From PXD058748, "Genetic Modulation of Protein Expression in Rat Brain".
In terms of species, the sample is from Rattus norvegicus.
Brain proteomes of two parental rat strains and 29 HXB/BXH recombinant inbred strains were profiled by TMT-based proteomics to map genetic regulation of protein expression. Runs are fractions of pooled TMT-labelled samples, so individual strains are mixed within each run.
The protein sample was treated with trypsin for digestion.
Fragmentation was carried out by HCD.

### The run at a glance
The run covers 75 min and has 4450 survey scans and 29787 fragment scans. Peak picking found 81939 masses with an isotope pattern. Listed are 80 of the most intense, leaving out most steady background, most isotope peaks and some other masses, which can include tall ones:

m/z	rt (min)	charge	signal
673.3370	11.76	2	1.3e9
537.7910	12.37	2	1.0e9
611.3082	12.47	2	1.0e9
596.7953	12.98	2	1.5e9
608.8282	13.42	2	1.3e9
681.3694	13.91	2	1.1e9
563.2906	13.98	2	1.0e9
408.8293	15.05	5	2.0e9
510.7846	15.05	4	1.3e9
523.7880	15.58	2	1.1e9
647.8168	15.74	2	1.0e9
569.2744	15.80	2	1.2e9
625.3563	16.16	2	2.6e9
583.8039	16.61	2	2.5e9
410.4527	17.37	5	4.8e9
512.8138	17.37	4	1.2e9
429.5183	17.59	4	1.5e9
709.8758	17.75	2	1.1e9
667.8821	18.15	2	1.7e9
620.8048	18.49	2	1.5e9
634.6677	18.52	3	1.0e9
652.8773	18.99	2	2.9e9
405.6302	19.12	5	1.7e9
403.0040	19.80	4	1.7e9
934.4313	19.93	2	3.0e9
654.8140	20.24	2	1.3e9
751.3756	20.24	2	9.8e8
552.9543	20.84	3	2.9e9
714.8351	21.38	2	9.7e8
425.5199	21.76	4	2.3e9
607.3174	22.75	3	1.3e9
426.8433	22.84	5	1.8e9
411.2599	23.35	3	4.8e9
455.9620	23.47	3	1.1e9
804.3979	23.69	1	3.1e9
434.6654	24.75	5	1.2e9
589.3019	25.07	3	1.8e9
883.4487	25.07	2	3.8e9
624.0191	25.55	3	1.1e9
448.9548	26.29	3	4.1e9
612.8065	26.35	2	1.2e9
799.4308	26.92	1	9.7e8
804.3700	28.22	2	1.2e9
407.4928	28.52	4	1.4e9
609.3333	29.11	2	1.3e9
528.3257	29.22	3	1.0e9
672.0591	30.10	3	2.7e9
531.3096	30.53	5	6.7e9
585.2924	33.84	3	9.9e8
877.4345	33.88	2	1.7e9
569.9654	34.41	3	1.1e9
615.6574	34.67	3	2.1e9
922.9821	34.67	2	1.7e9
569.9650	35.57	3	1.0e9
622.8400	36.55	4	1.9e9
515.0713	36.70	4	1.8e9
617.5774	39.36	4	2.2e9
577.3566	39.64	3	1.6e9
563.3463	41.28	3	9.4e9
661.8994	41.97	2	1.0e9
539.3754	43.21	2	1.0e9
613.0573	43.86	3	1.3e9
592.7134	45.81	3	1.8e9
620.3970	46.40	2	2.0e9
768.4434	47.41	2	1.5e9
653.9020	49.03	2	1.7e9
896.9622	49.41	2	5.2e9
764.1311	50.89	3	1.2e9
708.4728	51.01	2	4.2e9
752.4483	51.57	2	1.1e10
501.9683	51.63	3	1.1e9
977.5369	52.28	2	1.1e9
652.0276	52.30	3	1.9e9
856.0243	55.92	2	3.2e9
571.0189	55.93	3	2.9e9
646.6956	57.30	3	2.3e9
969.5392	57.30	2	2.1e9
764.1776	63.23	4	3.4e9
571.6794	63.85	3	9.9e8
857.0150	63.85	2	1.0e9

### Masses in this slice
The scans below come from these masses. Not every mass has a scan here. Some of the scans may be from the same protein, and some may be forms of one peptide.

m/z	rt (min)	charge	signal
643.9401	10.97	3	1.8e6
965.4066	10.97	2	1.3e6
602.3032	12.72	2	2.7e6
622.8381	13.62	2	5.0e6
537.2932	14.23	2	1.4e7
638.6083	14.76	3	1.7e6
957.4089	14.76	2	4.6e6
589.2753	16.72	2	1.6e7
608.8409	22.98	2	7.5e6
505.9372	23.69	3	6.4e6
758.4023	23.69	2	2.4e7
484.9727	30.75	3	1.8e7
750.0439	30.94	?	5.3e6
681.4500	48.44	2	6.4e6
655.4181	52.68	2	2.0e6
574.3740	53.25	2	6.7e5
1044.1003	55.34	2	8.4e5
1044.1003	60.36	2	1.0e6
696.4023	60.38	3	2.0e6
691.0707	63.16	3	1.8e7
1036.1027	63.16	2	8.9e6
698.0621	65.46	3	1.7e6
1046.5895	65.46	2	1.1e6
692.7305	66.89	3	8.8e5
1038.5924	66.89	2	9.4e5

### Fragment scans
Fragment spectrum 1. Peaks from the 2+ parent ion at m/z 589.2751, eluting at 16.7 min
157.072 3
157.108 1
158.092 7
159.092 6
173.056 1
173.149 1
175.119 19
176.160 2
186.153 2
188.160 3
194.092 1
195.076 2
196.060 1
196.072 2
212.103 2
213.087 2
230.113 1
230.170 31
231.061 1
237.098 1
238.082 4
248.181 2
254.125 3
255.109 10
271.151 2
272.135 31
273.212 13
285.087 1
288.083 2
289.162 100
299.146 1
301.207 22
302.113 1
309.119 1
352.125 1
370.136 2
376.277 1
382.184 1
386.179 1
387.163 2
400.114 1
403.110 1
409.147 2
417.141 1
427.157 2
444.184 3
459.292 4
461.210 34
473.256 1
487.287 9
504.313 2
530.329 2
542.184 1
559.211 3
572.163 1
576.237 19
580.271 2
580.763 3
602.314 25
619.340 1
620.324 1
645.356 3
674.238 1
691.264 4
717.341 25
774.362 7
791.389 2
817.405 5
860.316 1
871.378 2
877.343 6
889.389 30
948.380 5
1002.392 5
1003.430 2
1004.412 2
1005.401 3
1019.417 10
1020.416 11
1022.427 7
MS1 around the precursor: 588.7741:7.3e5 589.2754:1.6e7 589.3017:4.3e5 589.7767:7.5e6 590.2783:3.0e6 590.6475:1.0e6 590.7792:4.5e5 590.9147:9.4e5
Top candidate: (tmt)-AWDDGDNR - 99%
From: Testis expressed 264 (Tex264, A6I2V0)
Identified fragments:
157.11: y1-H2O
158.09: y1-NH3
159.09: Imm-W
173.06: internal DG
175.12: y1
230.17: tag ion
231.06: internal DD
271.15: y2-H2O
272.14: y2-NH3
273.21: a1
288.08: internal DDG
289.16: y2
301.21: b1
302.11: internal WD
386.18: y3-H2O
387.16: y3-NH3
403.11: internal DDGD
417.14: internal WDD
444.18: y4-NH3
459.29: a2
461.21: y4
487.29: b2
559.21: y5-NH3
576.24: y5
580.27: prec-H2O++
580.76: prec-NH3++
602.31: b3
674.24: y6-NH3
691.26: y6
717.34: b4
774.36: b5
860.32: y7-NH3
871.38: b6-H2O
877.34: y7
889.39: b6
1003.43: b7

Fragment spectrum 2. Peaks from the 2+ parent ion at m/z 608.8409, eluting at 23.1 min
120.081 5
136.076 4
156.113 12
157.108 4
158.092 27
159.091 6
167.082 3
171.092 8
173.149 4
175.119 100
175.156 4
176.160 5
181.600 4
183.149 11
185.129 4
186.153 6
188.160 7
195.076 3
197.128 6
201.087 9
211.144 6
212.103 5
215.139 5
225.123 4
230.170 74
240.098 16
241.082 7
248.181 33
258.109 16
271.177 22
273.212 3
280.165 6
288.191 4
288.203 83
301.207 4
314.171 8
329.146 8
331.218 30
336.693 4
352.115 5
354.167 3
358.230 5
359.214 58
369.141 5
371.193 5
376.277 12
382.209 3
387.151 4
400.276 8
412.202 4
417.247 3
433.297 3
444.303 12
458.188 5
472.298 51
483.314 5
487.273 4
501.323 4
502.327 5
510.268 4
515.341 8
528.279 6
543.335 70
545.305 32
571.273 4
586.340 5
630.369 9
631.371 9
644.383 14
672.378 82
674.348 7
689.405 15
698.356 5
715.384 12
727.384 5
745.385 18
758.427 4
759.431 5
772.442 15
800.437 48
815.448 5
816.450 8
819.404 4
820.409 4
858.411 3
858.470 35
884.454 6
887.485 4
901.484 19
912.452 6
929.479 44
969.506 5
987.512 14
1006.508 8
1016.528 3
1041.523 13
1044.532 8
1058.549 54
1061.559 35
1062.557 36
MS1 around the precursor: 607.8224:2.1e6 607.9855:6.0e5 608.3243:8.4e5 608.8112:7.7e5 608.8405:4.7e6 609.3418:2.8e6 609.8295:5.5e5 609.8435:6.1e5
Top candidate: (tmt)-ELAEQELR - 99%
From: Ankyrin repeat domain 13a (Ankrd13a, A0A8I5ZL63)
Identified fragments:
157.11: y1-H2O
158.09: y1-NH3
175.12: y1
185.13: internal LA
201.09: internal AE
230.17: tag ion
240.10: internal EQ-H2O
258.11: internal EQ
271.18: y2-NH3
288.20: y2
314.17: internal LAE
329.15: internal AEQ
331.22: a1
359.21: b1
369.14: internal EQE-H2O
371.19: internal QEL
387.15: internal EQE
417.25: y3
444.30: a2
458.19: internal AEQE
472.30: b2
515.34: a3
528.28: y4-NH3
543.34: b3
545.31: y4
644.38: a4
672.38: b4
674.35: y5
745.39: y6
772.44: a5
800.44: b5
858.47: y7
901.48: a6
912.45: b6-NH3
929.48: b6

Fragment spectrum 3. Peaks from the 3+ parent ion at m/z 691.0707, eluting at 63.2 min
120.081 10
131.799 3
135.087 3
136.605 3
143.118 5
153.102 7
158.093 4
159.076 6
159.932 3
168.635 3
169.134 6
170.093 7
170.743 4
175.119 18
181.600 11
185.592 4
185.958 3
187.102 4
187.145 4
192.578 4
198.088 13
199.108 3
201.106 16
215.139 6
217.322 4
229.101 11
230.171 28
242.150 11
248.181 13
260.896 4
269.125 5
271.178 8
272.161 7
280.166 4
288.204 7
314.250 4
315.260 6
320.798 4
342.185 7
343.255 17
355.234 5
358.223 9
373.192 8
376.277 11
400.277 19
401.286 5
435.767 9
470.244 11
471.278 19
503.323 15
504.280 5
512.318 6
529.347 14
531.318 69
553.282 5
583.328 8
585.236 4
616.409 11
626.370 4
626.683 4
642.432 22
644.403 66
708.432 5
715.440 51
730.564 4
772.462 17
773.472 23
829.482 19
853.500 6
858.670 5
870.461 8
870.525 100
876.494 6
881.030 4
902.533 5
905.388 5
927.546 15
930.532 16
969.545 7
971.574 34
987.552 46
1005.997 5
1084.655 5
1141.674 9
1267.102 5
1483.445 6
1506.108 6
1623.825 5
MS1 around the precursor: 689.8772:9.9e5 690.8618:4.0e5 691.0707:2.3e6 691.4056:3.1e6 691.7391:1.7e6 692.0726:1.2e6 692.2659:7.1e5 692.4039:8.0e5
Top candidate: (tmt)-LGMIAGGTGITPMLQLIR - 99%
From: NADH-cytochrome b5 reductase 1 (Cyb5r1, Q5EB81) (or a close relative)
Identified fragments:
158.09: y1-NH3
159.08: internal GT
175.12: y1
187.15: internal IT-CO
199.11: internal TP
201.11: internal PM-CO
215.14: internal IT
229.10: internal PM
230.17: tag ion
242.15: internal LQ
271.18: y2-NH3
272.16: internal TGI
288.20: y2
315.26: a1
342.19: internal PML
343.26: b1
355.23: internal LQL
373.19: internal MLQ
400.28: b2
401.29: y3
435.77: y7++
470.24: internal PMLQ
503.32: a3
512.32: y4-NH3
529.35: y4
531.32: b3
583.33: internal PMLQL
616.41: a4
642.43: y5
644.40: b4
715.44: b5
772.46: b6
773.47: y6
829.48: b7
853.50: y7-NH3
870.53: y7
902.53: a8
930.53: b8
969.55: b9-H2O
971.57: y8
987.55: b9
1084.66: y9
1141.67: y10

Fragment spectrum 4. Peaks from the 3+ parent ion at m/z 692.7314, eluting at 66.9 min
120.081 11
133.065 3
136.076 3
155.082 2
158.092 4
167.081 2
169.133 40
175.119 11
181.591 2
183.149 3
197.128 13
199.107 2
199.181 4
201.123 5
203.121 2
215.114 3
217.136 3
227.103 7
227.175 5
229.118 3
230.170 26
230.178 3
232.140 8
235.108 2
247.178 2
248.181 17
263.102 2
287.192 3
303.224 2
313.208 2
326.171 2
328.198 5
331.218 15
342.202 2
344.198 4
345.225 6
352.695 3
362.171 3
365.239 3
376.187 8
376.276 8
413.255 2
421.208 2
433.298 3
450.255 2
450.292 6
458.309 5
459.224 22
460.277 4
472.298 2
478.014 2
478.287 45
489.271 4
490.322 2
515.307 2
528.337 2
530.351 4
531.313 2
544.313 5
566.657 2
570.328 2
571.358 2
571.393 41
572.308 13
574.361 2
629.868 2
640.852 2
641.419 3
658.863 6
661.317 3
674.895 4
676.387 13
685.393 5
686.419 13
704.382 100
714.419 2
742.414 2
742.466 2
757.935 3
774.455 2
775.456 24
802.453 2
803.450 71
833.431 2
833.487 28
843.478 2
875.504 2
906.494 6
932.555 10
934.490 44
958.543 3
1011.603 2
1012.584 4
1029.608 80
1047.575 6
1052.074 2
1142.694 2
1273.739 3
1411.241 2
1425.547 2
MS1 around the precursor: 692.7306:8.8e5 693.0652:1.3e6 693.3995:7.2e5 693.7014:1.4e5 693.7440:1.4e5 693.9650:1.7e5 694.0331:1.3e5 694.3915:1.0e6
Top candidate: (tmt)-TFPEVMIPVFDILLGR - 99%
From: Ubiquitin conjugation factor E4 A (Ube4a, Q6P7A2)
Identified fragments:
120.08: Imm-F
158.09: y1-NH3
169.13: internal PV-CO
175.12: y1
197.13: internal PV
199.11: internal PE-CO
199.18: internal IL-CO
201.12: internal EV-CO
215.11: y2-NH3
227.10: internal PE
227.18: internal IL
229.12: internal EV
230.17: tag ion
232.14: y2
235.11: internal FD-CO
263.10: internal FD
303.22: a1
326.17: internal PEV
328.20: y3-NH3
331.22: b1
342.20: internal DIL
344.20: internal VMI
345.23: y3
362.17: internal VFD
376.19: internal FDI
450.29: a2
458.31: y4
459.22: internal PVFD
460.28: b2-H2O
478.29: b2
489.27: internal FDIL
515.31: y9++
571.39: y5
572.31: internal PVFDI
676.39: a4
685.39: internal PVFDIL
686.42: y6
704.38: b4
742.41: y13-H2O++
775.46: a5
803.45: b5
833.49: y7
906.49: a6
932.56: y8
934.49: b6
1011.60: y9-H2O
1012.58: y9-NH3
1029.61: y9
1047.58: b7
1142.69: y10
1273.74: y11

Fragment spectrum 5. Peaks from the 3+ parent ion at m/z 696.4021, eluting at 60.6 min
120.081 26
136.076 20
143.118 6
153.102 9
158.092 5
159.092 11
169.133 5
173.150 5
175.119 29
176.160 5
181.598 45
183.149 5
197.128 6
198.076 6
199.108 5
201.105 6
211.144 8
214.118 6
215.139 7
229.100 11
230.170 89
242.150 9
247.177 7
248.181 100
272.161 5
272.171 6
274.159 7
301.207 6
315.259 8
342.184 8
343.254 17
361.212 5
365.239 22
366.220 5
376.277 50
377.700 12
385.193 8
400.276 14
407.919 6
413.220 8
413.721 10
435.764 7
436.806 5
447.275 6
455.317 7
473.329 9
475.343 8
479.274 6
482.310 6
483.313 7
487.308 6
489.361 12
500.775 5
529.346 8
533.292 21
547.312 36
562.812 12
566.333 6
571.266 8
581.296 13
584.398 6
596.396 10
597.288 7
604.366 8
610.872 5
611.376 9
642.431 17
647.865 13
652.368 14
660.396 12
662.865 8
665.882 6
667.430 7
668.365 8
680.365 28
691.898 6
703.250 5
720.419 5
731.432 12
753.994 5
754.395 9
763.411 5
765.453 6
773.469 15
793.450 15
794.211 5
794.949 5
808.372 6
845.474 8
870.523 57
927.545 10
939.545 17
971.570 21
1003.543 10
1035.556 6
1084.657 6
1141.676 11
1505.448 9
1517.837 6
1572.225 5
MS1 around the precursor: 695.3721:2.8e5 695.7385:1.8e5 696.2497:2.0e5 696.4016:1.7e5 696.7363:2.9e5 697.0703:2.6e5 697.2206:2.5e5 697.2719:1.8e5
Against scan 3, this peptide measures about 15.99 Da heavier. Recurring here: scan 3's y4, y5, y6, y7, y7++, y8, y9 and y10. Shifted by that mass: that scan's b3 to 547.31, b4 to 660.40, b5 to 731.43, b7 to 845.47, b9 to 1003.54.
Top candidate: (tmt)-LGM(ox)IAGGTGITPMLQLIR - 99%
From: NADH-cytochrome b5 reductase 1 (Cyb5r1, Q5EB81) (or a close relative)
Identified fragments:
158.09: y1-NH3
175.12: y1
230.17: tag ion
242.15: internal IAG
272.16: internal TGI
315.26: a1
342.18: internal PML
343.25: b1
400.28: b2
435.76: y7++
483.31: b3-CH4SO
529.35: y4
547.31: b3
596.40: b4-CH4SO
642.43: y5
660.40: b4
667.43: b5-CH4SO
731.43: b5
773.47: y6
845.47: b7
870.52: y7
939.55: b9-CH4SO
971.57: y8
1003.54: b9
1084.66: y9
1141.68: y10

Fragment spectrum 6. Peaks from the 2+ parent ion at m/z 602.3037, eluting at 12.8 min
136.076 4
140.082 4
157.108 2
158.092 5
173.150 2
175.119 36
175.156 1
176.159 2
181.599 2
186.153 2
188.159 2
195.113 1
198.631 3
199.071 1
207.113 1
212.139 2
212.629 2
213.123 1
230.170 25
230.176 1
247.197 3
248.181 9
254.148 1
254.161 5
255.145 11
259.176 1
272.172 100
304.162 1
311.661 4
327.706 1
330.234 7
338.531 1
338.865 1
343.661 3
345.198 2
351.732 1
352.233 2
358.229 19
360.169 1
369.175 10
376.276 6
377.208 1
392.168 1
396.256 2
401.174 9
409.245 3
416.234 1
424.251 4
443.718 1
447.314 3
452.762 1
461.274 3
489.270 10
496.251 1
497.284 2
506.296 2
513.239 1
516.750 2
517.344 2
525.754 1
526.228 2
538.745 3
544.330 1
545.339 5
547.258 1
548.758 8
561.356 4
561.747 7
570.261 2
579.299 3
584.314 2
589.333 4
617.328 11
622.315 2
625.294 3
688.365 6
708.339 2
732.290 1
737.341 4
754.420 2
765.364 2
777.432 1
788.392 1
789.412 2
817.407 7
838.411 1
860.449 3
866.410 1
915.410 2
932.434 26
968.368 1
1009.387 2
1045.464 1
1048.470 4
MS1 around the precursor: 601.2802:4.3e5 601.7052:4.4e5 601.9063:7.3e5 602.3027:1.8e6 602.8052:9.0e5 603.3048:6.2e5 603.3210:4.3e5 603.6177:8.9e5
Top candidate: (tmt)-QMQAEDPR - 90%
From: Kinase non-catalytic C-lobe domain-containing protein 1 (Kndc1, D4A8Q2)
Identified fragments:
157.11: y1-H2O
158.09: y1-NH3
175.12: y1
230.17: tag ion
254.16: y2-H2O
255.15: y2-NH3
272.17: y2
330.23: a1
358.23: b1
461.27: a2
489.27: b2
589.33: a3
617.33: b3
688.37: b4
789.41: a5
817.41: b5
915.41: b6-NH3
932.43: b6

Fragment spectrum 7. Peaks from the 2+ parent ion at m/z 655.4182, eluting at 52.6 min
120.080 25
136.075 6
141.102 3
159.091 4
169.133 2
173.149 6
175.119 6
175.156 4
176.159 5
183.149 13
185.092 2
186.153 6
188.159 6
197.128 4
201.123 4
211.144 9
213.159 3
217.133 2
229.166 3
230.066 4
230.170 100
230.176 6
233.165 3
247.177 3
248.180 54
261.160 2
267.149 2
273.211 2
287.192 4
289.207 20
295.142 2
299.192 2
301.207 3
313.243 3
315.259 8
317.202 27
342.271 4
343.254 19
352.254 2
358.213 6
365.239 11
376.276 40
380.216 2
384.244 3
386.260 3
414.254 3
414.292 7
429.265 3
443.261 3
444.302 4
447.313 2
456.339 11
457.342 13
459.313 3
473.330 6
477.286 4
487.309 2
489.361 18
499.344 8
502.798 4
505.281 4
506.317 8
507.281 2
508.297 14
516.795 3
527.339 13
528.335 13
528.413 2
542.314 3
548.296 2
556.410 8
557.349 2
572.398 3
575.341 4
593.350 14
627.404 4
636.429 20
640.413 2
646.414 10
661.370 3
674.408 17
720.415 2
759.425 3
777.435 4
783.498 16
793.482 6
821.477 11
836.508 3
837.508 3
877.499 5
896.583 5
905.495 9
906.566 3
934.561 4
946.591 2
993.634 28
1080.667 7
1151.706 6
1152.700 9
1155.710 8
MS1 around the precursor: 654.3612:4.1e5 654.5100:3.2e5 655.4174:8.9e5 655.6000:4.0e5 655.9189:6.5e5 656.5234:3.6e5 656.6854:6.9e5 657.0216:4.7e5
Top candidate: (tmt)-SPLFFLK(tmt) - 99%
From: a variant or close relative of ATP-binding cassette, subfamily A (ABC1), member 8a (Abca8a, D3ZCF8)
Identified fragments:
120.08: Imm-F
230.17: tag ion
289.21: a1
317.20: b1
358.21: internal PLF
376.28: y1
386.26: a2
414.25: b2
489.36: y2
499.34: a3
505.28: internal PLFF
527.34: b3
636.43: y3
646.41: prec-H2O++
674.41: b4
783.50: y4
793.48: a5
821.48: b5
896.58: y5
906.57: a6
934.56: b6
993.63: y6

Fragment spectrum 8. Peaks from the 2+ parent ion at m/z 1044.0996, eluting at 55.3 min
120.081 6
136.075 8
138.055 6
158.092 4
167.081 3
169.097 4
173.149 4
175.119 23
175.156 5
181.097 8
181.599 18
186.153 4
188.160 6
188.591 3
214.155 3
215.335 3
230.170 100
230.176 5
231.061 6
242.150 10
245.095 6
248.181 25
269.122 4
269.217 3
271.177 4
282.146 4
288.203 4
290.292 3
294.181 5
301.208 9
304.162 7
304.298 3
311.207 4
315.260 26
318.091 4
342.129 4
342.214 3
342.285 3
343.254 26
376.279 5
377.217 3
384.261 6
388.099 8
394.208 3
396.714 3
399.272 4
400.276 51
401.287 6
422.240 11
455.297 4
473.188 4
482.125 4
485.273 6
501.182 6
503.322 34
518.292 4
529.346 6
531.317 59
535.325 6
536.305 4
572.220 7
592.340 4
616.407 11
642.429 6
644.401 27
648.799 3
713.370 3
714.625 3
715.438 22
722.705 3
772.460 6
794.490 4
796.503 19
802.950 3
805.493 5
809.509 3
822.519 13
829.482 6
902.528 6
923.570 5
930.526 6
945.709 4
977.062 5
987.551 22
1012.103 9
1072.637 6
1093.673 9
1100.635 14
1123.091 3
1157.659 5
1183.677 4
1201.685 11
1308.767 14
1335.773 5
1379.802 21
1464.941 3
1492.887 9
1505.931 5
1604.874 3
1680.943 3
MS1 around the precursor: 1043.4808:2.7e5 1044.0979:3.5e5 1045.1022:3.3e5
Same neutral mass as scan 5, in a different charge state, but 5 min earlier. A modification may sit on another residue here, which would move the fragments between the two sites. The peaks in common include scan 5's b1, b2, y1, y4 and y5.
Top candidate: (tmt)-LGMIAGGTGITPM(ox)LQLIR - 99%
From: NADH-cytochrome b5 reductase 1 (Cyb5r1, Q5EB81) (or a close relative)
Identified fragments:
158.09: y1-NH3
175.12: y1
214.16: internal LQ-CO
230.17: tag ion
242.15: internal LQ
245.10: internal PM(ox)
271.18: y2-NH3
288.20: y2
315.26: a1
343.25: b1
384.26: y3-NH3
400.28: b2
401.29: y3
503.32: a3
529.35: y4
531.32: b3
616.41: a4
642.43: y5
644.40: b4
715.44: b5
772.46: b6
822.52: y7-CH4SO
829.48: b7
902.53: a8
923.57: y8-CH4SO
930.53: b8
987.55: b9
1012.10: prec-CH4SO++
1072.64: a10
1093.67: y10-CH4SO
1100.64: b10
1183.68: b11-H2O
1201.69: b11
1308.77: y13-CH4SO
1379.80: y14-CH4SO
1492.89: y15-CH4SO
1680.94: y17-CH4SO

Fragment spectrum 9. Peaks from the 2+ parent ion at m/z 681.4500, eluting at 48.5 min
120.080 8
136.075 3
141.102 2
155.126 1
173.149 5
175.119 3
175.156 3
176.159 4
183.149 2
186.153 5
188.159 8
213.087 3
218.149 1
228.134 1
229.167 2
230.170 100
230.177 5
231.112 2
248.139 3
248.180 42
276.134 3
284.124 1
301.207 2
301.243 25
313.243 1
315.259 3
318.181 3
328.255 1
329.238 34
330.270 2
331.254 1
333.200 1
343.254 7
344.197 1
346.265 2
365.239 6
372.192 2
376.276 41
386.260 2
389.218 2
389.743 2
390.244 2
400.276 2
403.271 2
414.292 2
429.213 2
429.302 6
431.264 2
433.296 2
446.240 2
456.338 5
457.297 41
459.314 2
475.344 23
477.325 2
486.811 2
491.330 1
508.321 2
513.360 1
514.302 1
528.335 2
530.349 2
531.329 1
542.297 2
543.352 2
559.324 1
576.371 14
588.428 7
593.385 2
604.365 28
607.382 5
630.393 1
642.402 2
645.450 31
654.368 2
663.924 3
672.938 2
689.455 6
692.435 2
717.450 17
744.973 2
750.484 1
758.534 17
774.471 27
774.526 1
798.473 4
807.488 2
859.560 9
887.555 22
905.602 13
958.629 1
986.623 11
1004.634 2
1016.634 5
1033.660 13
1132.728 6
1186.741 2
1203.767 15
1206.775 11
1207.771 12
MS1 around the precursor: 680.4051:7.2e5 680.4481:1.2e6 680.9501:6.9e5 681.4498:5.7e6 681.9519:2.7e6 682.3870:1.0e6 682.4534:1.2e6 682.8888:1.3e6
Top candidate: (tmt)-VQFLGLVK(tmt) - 99%
From: Kinase non-catalytic C-lobe domain-containing protein 1 (Kndc1, D4A8Q2)
Identified fragments:
120.08: Imm-F
230.17: tag ion
248.14: internal QF-CO
276.13: internal QF
301.24: a1
318.18: internal FLG
329.24: b1
376.28: y1
389.22: internal QFL
429.30: a2
431.26: internal FLGL
446.24: internal QFLG
457.30: b2
475.34: y2
576.37: a3
588.43: y3
604.37: b3
645.45: y4
672.94: prec-NH3++
689.46: a4
717.45: b4
758.53: y5
774.47: b5
859.56: a6
887.56: b6
905.60: y6
958.63: a7
986.62: b7
1016.63: y7-NH3
1033.66: y7

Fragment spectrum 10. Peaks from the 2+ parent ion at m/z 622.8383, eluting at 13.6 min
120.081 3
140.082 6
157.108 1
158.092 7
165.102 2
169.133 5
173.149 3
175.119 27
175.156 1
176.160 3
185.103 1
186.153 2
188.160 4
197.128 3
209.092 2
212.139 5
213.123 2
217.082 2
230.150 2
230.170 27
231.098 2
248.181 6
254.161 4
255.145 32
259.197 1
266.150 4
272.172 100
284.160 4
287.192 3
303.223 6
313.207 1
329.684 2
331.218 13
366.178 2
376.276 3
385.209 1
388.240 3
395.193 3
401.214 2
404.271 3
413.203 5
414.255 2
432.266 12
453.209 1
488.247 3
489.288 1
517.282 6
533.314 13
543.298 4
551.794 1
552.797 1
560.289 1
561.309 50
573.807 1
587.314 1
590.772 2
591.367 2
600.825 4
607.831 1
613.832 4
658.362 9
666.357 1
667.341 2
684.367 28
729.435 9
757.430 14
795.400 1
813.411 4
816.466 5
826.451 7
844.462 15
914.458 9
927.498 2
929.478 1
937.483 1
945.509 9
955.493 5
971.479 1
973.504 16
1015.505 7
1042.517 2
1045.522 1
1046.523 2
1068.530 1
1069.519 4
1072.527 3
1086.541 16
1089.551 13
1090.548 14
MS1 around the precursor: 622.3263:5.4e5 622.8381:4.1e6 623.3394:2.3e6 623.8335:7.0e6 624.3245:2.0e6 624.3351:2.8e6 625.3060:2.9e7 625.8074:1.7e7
Top candidate: (tmt)-TTEPVSEPR - 99%
From: SH2B adapter protein 2 (Sh2b2, Q9Z200)
Identified fragments:
157.11: y1-H2O
158.09: y1-NH3
169.13: internal PV-CO
175.12: y1
197.13: internal PV
217.08: internal SE
230.17: tag ion
231.10: internal TE
254.16: y2-H2O
255.15: y2-NH3
266.15: internal PVS-H2O
272.17: y2
284.16: internal PVS
303.22: a1
331.22: b1
401.21: y3
404.27: a2
413.20: internal EPVS
414.26: b2-H2O
432.27: b2
488.25: y4
533.31: a3
543.30: b3-H2O
561.31: b3
587.31: y5
613.83: prec-H2O++
658.36: b4
666.36: y6-H2O
667.34: y6-NH3
684.37: y6
729.44: a5
757.43: b5
795.40: y7-H2O
813.41: y7
816.47: a6
826.45: b6-H2O
844.46: b6
914.46: y8
945.51: a7
955.49: b7-H2O
973.50: b7

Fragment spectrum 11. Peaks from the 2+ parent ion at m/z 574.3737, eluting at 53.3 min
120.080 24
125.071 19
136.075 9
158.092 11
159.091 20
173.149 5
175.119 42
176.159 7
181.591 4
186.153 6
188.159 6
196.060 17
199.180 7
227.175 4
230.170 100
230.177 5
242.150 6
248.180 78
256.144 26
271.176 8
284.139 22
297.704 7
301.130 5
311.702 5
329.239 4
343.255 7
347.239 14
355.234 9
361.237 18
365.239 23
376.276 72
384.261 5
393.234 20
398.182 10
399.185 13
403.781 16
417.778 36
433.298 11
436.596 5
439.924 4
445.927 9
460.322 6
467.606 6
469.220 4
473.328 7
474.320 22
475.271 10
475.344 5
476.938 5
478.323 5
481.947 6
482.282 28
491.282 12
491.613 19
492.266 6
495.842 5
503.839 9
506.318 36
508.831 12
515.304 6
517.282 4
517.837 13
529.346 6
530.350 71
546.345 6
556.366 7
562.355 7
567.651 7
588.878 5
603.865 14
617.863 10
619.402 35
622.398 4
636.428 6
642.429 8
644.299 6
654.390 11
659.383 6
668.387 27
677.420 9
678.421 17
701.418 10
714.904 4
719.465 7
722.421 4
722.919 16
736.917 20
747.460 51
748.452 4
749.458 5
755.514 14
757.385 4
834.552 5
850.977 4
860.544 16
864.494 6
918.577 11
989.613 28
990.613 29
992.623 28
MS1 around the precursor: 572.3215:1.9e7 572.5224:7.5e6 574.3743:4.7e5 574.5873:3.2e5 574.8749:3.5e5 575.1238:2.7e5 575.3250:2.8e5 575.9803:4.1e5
Top candidate: (tmt)-YLLQLLR - 99%
From: Kinase non-catalytic C-lobe domain-containing protein 1 (Kndc1, D4A8Q2)
Identified fragments:
136.08: Imm-Y
158.09: y1-NH3
175.12: y1
230.17: tag ion
271.18: y2-NH3
365.24: a1
384.26: y3-NH3
393.23: b1
478.32: a2
506.32: b2
529.35: y4
619.40: b3
642.43: y5
719.47: a4
747.46: b4
755.51: y6
860.54: b5

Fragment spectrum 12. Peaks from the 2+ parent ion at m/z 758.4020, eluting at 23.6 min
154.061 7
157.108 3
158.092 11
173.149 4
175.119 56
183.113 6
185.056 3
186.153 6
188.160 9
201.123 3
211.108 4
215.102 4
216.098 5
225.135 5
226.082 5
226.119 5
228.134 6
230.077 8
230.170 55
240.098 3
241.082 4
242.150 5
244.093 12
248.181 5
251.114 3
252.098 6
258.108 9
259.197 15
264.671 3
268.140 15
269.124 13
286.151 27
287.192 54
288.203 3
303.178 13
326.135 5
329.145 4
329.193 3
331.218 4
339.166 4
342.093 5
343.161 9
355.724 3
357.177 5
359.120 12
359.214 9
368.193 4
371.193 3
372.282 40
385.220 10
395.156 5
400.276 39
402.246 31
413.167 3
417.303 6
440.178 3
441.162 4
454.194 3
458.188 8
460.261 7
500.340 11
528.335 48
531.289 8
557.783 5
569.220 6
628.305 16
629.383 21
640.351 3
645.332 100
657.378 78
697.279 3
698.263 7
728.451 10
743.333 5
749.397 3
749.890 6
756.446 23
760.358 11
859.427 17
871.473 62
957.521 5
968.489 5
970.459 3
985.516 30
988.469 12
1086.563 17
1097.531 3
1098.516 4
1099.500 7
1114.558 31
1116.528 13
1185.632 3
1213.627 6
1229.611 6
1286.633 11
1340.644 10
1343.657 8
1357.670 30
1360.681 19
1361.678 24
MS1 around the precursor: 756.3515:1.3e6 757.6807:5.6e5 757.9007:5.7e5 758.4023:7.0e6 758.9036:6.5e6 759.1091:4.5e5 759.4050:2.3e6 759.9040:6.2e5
Top candidate: (tmt)-GIQEVDNEVQR - 99%
From: ATP-binding cassette, subfamily A (ABC1), member 8a (Abca8a, D3ZCF8)
Identified fragments:
157.11: y1-H2O
158.09: y1-NH3
175.12: y1
215.10: internal VD
216.10: internal NE-CO
226.08: internal NE-H2O
228.13: internal VQ
230.08: internal DN
230.17: tag ion
240.10: internal QE-H2O
242.15: internal IQ
244.09: internal NE
258.11: internal QE
259.20: a1
286.15: y2-NH3
287.19: b1
303.18: y2
329.15: internal VDN
339.17: internal QEV-H2O
343.16: internal NEV
357.18: internal QEV
359.12: internal DNE
371.19: internal IQE
372.28: a2
385.22: y3-NH3
400.28: b2
402.25: y3
458.19: internal EVDN
500.34: a3
528.34: b3
531.29: y4
628.31: y5-NH3
629.38: a4
640.35: b4-NH3
645.33: y5
657.38: b4
728.45: a5
743.33: y6-NH3
749.40: prec-H2O++
749.89: prec-NH3++
756.45: b5
760.36: y6
859.43: y7
871.47: b6
957.52: a7
968.49: b7-NH3
970.46: y8-H2O
985.52: b7
988.47: y8
1086.56: a8
1097.53: b8-NH3
1098.52: y9-H2O
1099.50: y9-NH3
1114.56: b8
1116.53: y9
1185.63: a9
1213.63: b9
1229.61: y10

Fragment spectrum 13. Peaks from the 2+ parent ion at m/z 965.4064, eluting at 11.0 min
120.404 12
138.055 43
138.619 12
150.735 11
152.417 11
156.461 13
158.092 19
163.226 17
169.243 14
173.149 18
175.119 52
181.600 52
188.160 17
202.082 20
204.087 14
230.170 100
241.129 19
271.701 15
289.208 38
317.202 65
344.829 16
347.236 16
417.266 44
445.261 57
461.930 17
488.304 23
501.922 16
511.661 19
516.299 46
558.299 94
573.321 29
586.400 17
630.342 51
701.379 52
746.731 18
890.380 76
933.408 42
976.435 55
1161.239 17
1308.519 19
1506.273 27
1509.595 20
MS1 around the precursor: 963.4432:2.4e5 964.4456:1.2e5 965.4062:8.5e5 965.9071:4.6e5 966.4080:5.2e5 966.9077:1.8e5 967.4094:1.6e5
Top candidate: (tmt)-SQAGGAC(cam)DC(cam)GDSNVM(ox)R - 99%
From: E3 ubiquitin-protein ligase (Ubr3, D4A7F0)
Identified fragments:
158.09: y1-NH3
175.12: y1
202.08: internal SN
230.17: tag ion
289.21: a1
317.20: b1
417.27: a2
445.26: b2
488.30: a3
516.30: b3
558.30: y5-CH4SO
573.32: b4
630.34: b5
701.38: b6
890.38: y8-CH4SO
933.41: prec-CH4SO++
976.44: b8
1308.52: b11
1509.60: b13

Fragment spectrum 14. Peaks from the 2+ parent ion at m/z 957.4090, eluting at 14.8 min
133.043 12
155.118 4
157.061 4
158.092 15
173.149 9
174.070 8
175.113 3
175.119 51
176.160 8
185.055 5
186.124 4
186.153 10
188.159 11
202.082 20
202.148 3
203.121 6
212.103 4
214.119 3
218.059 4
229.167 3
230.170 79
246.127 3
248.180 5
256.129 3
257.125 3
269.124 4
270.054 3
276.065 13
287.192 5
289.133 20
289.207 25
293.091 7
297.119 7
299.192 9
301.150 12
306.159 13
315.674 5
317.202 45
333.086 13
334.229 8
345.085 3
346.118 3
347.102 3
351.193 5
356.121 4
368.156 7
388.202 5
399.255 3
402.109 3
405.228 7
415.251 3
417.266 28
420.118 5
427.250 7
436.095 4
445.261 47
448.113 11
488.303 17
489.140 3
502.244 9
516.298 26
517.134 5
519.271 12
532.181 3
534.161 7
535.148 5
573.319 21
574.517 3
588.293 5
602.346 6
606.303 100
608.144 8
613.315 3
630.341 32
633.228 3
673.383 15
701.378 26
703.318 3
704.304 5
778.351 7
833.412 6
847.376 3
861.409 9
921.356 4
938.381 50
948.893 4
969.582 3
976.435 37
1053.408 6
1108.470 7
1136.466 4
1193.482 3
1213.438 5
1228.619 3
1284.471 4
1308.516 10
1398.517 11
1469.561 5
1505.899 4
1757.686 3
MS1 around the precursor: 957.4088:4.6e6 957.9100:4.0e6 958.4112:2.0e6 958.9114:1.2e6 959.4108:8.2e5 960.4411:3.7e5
Against scan 13, this peptide measures about 15.99 Da lighter. The peaks in common include that scan's b2, b3, b4, b5, b6, b8, b11 and y1.
Top candidate: (tmt)-SQAGGAC(cam)DC(cam)GDSNVMR - 99%
From: E3 ubiquitin-protein ligase (Ubr3, D4A7F0)
Identified fragments:
133.04: Imm-C(cam)
158.09: y1-NH3
175.12: y1
186.12: internal NV-CO
202.08: internal SN
214.12: internal NV
218.06: internal C(cam)G
230.17: tag ion
257.13: internal QAG
276.07: internal C(cam)D
289.13: y2-NH3
289.21: a1
301.15: internal SNV
306.16: y2
317.20: b1
333.09: internal DC(cam)G
346.12: internal GGAC(cam)
347.10: internal AC(cam)D
388.20: y3-NH3
405.23: y3
417.27: a2
420.12: internal C(cam)GDS
427.25: b2-H2O
436.10: internal C(cam)DC(cam)
445.26: b2
448.11: internal DC(cam)GD
488.30: a3
502.24: y4-NH3
516.30: b3
519.27: y4
573.32: b4
588.29: y5-H2O
602.35: a5
606.30: y5
613.32: b5-NH3
630.34: b5
673.38: a6
701.38: b6
703.32: y6-H2O
704.30: y6-NH3
778.35: y7
833.41: a7
861.41: b7
921.36: y8-NH3
938.38: y8
948.89: prec-NH3++
976.44: b8
1053.41: y9
1108.47: a9
1136.47: b9
1193.48: b10
1213.44: y10
1284.47: y11
1308.52: b11
1398.52: y13
1469.56: y14

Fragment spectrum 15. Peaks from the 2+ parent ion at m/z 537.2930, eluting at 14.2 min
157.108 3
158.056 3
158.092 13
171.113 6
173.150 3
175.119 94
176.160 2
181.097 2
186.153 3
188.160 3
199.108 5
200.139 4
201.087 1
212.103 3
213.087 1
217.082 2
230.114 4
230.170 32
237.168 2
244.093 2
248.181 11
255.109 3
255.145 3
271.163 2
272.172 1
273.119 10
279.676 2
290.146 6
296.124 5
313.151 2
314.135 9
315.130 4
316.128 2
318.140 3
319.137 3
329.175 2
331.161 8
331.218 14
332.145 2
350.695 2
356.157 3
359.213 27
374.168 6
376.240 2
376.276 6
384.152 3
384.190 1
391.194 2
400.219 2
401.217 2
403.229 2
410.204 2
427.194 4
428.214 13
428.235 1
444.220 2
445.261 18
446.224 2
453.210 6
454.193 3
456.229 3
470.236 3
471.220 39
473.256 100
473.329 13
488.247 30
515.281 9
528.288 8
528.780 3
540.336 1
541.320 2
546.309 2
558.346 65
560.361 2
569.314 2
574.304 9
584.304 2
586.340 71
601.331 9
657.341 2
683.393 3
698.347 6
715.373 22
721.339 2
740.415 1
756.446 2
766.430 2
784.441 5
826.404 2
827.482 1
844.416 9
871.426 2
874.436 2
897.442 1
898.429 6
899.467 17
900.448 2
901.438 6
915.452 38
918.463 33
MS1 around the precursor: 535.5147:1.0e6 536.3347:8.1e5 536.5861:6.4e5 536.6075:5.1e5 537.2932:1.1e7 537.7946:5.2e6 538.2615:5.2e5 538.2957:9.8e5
Top candidate: (tmt)-ENIPTDR - 99%
From: Pre-mRNA-processing factor 6 (Prpf6, A1A5S1)
Identified fragments:
157.11: y1-H2O
158.09: y1-NH3
171.11: internal PT-CO
175.12: y1
181.10: internal PT-H2O
199.11: internal PT
217.08: internal TD
230.17: tag ion
273.12: y2-NH3
290.15: y2
296.12: internal PTD-H2O
314.14: internal PTD
331.22: a1
359.21: b1
374.17: y3-NH3
391.19: y3
445.26: a2
456.23: b2-NH3
470.24: y4-H2O
471.22: y4-NH3
473.26: b2
488.25: y4
528.29: prec-H2O++
528.78: prec-NH3++
558.35: a3
569.31: b3-NH3
584.30: y5-NH3
586.34: b3
601.33: y5
683.39: b4
698.35: y6-NH3
715.37: y6
756.45: a5
766.43: b5-H2O
784.44: b5
899.47: b6

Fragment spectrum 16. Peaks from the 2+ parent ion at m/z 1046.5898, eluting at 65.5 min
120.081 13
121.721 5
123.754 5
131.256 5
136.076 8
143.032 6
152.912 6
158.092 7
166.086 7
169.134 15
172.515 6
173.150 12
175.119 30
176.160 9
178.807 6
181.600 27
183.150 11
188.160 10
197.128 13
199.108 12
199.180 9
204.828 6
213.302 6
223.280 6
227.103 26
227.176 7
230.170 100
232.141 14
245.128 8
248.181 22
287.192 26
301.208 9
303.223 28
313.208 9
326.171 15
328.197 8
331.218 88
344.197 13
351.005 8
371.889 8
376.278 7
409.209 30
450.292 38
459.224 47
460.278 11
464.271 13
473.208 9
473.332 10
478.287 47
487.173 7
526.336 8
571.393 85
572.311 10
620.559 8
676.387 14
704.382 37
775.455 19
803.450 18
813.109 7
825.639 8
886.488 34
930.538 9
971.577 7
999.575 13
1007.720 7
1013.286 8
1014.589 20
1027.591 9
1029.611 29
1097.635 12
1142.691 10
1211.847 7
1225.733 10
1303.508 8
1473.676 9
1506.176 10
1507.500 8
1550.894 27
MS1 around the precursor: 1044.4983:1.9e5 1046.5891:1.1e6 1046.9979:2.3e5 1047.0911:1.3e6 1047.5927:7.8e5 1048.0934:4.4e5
Relative to scan 4, this peptide measures about 15.99 Da heavier. Recurring here: that scan's b2, b4, b5, y1, y2, y5, y9 and y10.
Top candidate: (tmt)-TFPEVM(ox)IPVFDILLGR - 99%
From: Ubiquitin conjugation factor E4 A (Ube4a, Q6P7A2)
Identified fragments:
120.08: Imm-F
158.09: y1-NH3
175.12: y1
230.17: tag ion
232.14: y2
303.22: a1
326.17: internal PEV
328.20: y3-NH3
331.22: b1
344.20: internal PVF
450.29: a2
459.22: internal PVFD
460.28: b2-H2O
473.21: internal PEVM(ox)
478.29: b2
571.39: y5
572.31: internal PVFDI
676.39: a4
704.38: b4
775.46: a5
803.45: b5
886.49: b6-CH4SO
999.58: b7-CH4SO
1014.59: prec-CH4SO++
1029.61: y9
1142.69: y10
1225.73: y11-CH4SO
1550.89: y14-CH4SO

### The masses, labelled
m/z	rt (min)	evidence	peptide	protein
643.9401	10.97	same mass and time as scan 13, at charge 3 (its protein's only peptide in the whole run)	(tmt)-SQAGGAC(cam)DC(cam)GDSNVM(ox)R	Ubr3 (rests on one peptide)
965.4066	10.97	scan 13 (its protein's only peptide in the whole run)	(tmt)-SQAGGAC(cam)DC(cam)GDSNVM(ox)R	Ubr3 (rests on one peptide)
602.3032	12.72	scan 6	(tmt)-QMQAEDPR	Kndc1
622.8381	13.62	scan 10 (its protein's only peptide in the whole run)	(tmt)-TTEPVSEPR	Sh2b2 (rests on one peptide)
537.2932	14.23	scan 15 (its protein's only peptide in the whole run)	(tmt)-ENIPTDR	Prpf6 (rests on one peptide)
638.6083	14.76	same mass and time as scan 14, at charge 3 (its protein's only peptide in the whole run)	(tmt)-SQAGGAC(cam)DC(cam)GDSNVMR	Ubr3 (rests on one peptide)
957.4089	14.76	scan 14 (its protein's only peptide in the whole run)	(tmt)-SQAGGAC(cam)DC(cam)GDSNVMR	Ubr3 (rests on one peptide)
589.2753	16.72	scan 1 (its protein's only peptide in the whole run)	(tmt)-AWDDGDNR	Tex264 (rests on one peptide)
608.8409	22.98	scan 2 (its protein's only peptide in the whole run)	(tmt)-ELAEQELR	Ankrd13a (rests on one peptide)
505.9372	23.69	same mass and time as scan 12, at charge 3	(tmt)-GIQEVDNEVQR	Abca8a
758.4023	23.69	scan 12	(tmt)-GIQEVDNEVQR	Abca8a
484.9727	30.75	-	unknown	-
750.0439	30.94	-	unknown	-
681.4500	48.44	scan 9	(tmt)-VQFLGLVK(tmt)	Kndc1
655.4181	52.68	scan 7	(tmt)-SPLFFLK(tmt)	a variant or close relative of Abca8a
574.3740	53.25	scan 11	(tmt)-YLLQLLR	Kndc1
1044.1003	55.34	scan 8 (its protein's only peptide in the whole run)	(tmt)-LGMIAGGTGITPM(ox)LQLIR	Cyb5r1 (or a close relative) (rests on one peptide)
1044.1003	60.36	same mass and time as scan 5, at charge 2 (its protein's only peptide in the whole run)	(tmt)-LGM(ox)IAGGTGITPMLQLIR	Cyb5r1 (or a close relative) (rests on one peptide)
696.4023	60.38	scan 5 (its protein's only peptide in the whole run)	(tmt)-LGM(ox)IAGGTGITPMLQLIR	Cyb5r1 (or a close relative) (rests on one peptide)
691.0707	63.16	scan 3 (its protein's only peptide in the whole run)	(tmt)-LGMIAGGTGITPMLQLIR	Cyb5r1 (or a close relative) (rests on one peptide)
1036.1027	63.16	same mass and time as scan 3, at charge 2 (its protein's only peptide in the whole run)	(tmt)-LGMIAGGTGITPMLQLIR	Cyb5r1 (or a close relative) (rests on one peptide)
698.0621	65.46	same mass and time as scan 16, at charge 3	(tmt)-TFPEVM(ox)IPVFDILLGR	Ube4a
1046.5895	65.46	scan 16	(tmt)-TFPEVM(ox)IPVFDILLGR	Ube4a
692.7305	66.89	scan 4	(tmt)-TFPEVMIPVFDILLGR	Ube4a
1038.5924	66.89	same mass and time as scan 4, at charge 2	(tmt)-TFPEVMIPVFDILLGR	Ube4a

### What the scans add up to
- Scans 6, 9 and 11: 3 peptides of Kinase non-catalytic C-lobe domain-containing protein 1 (Kndc1, D4A8Q2). These scans cover residues 156-163, 1173-1180 and 1526-1532 of its 1742 residues.
- Scans 7 and 12: 2 peptides of ATP-binding cassette, subfamily A (ABC1), member 8a (Abca8a, D3ZCF8) or of its close relatives.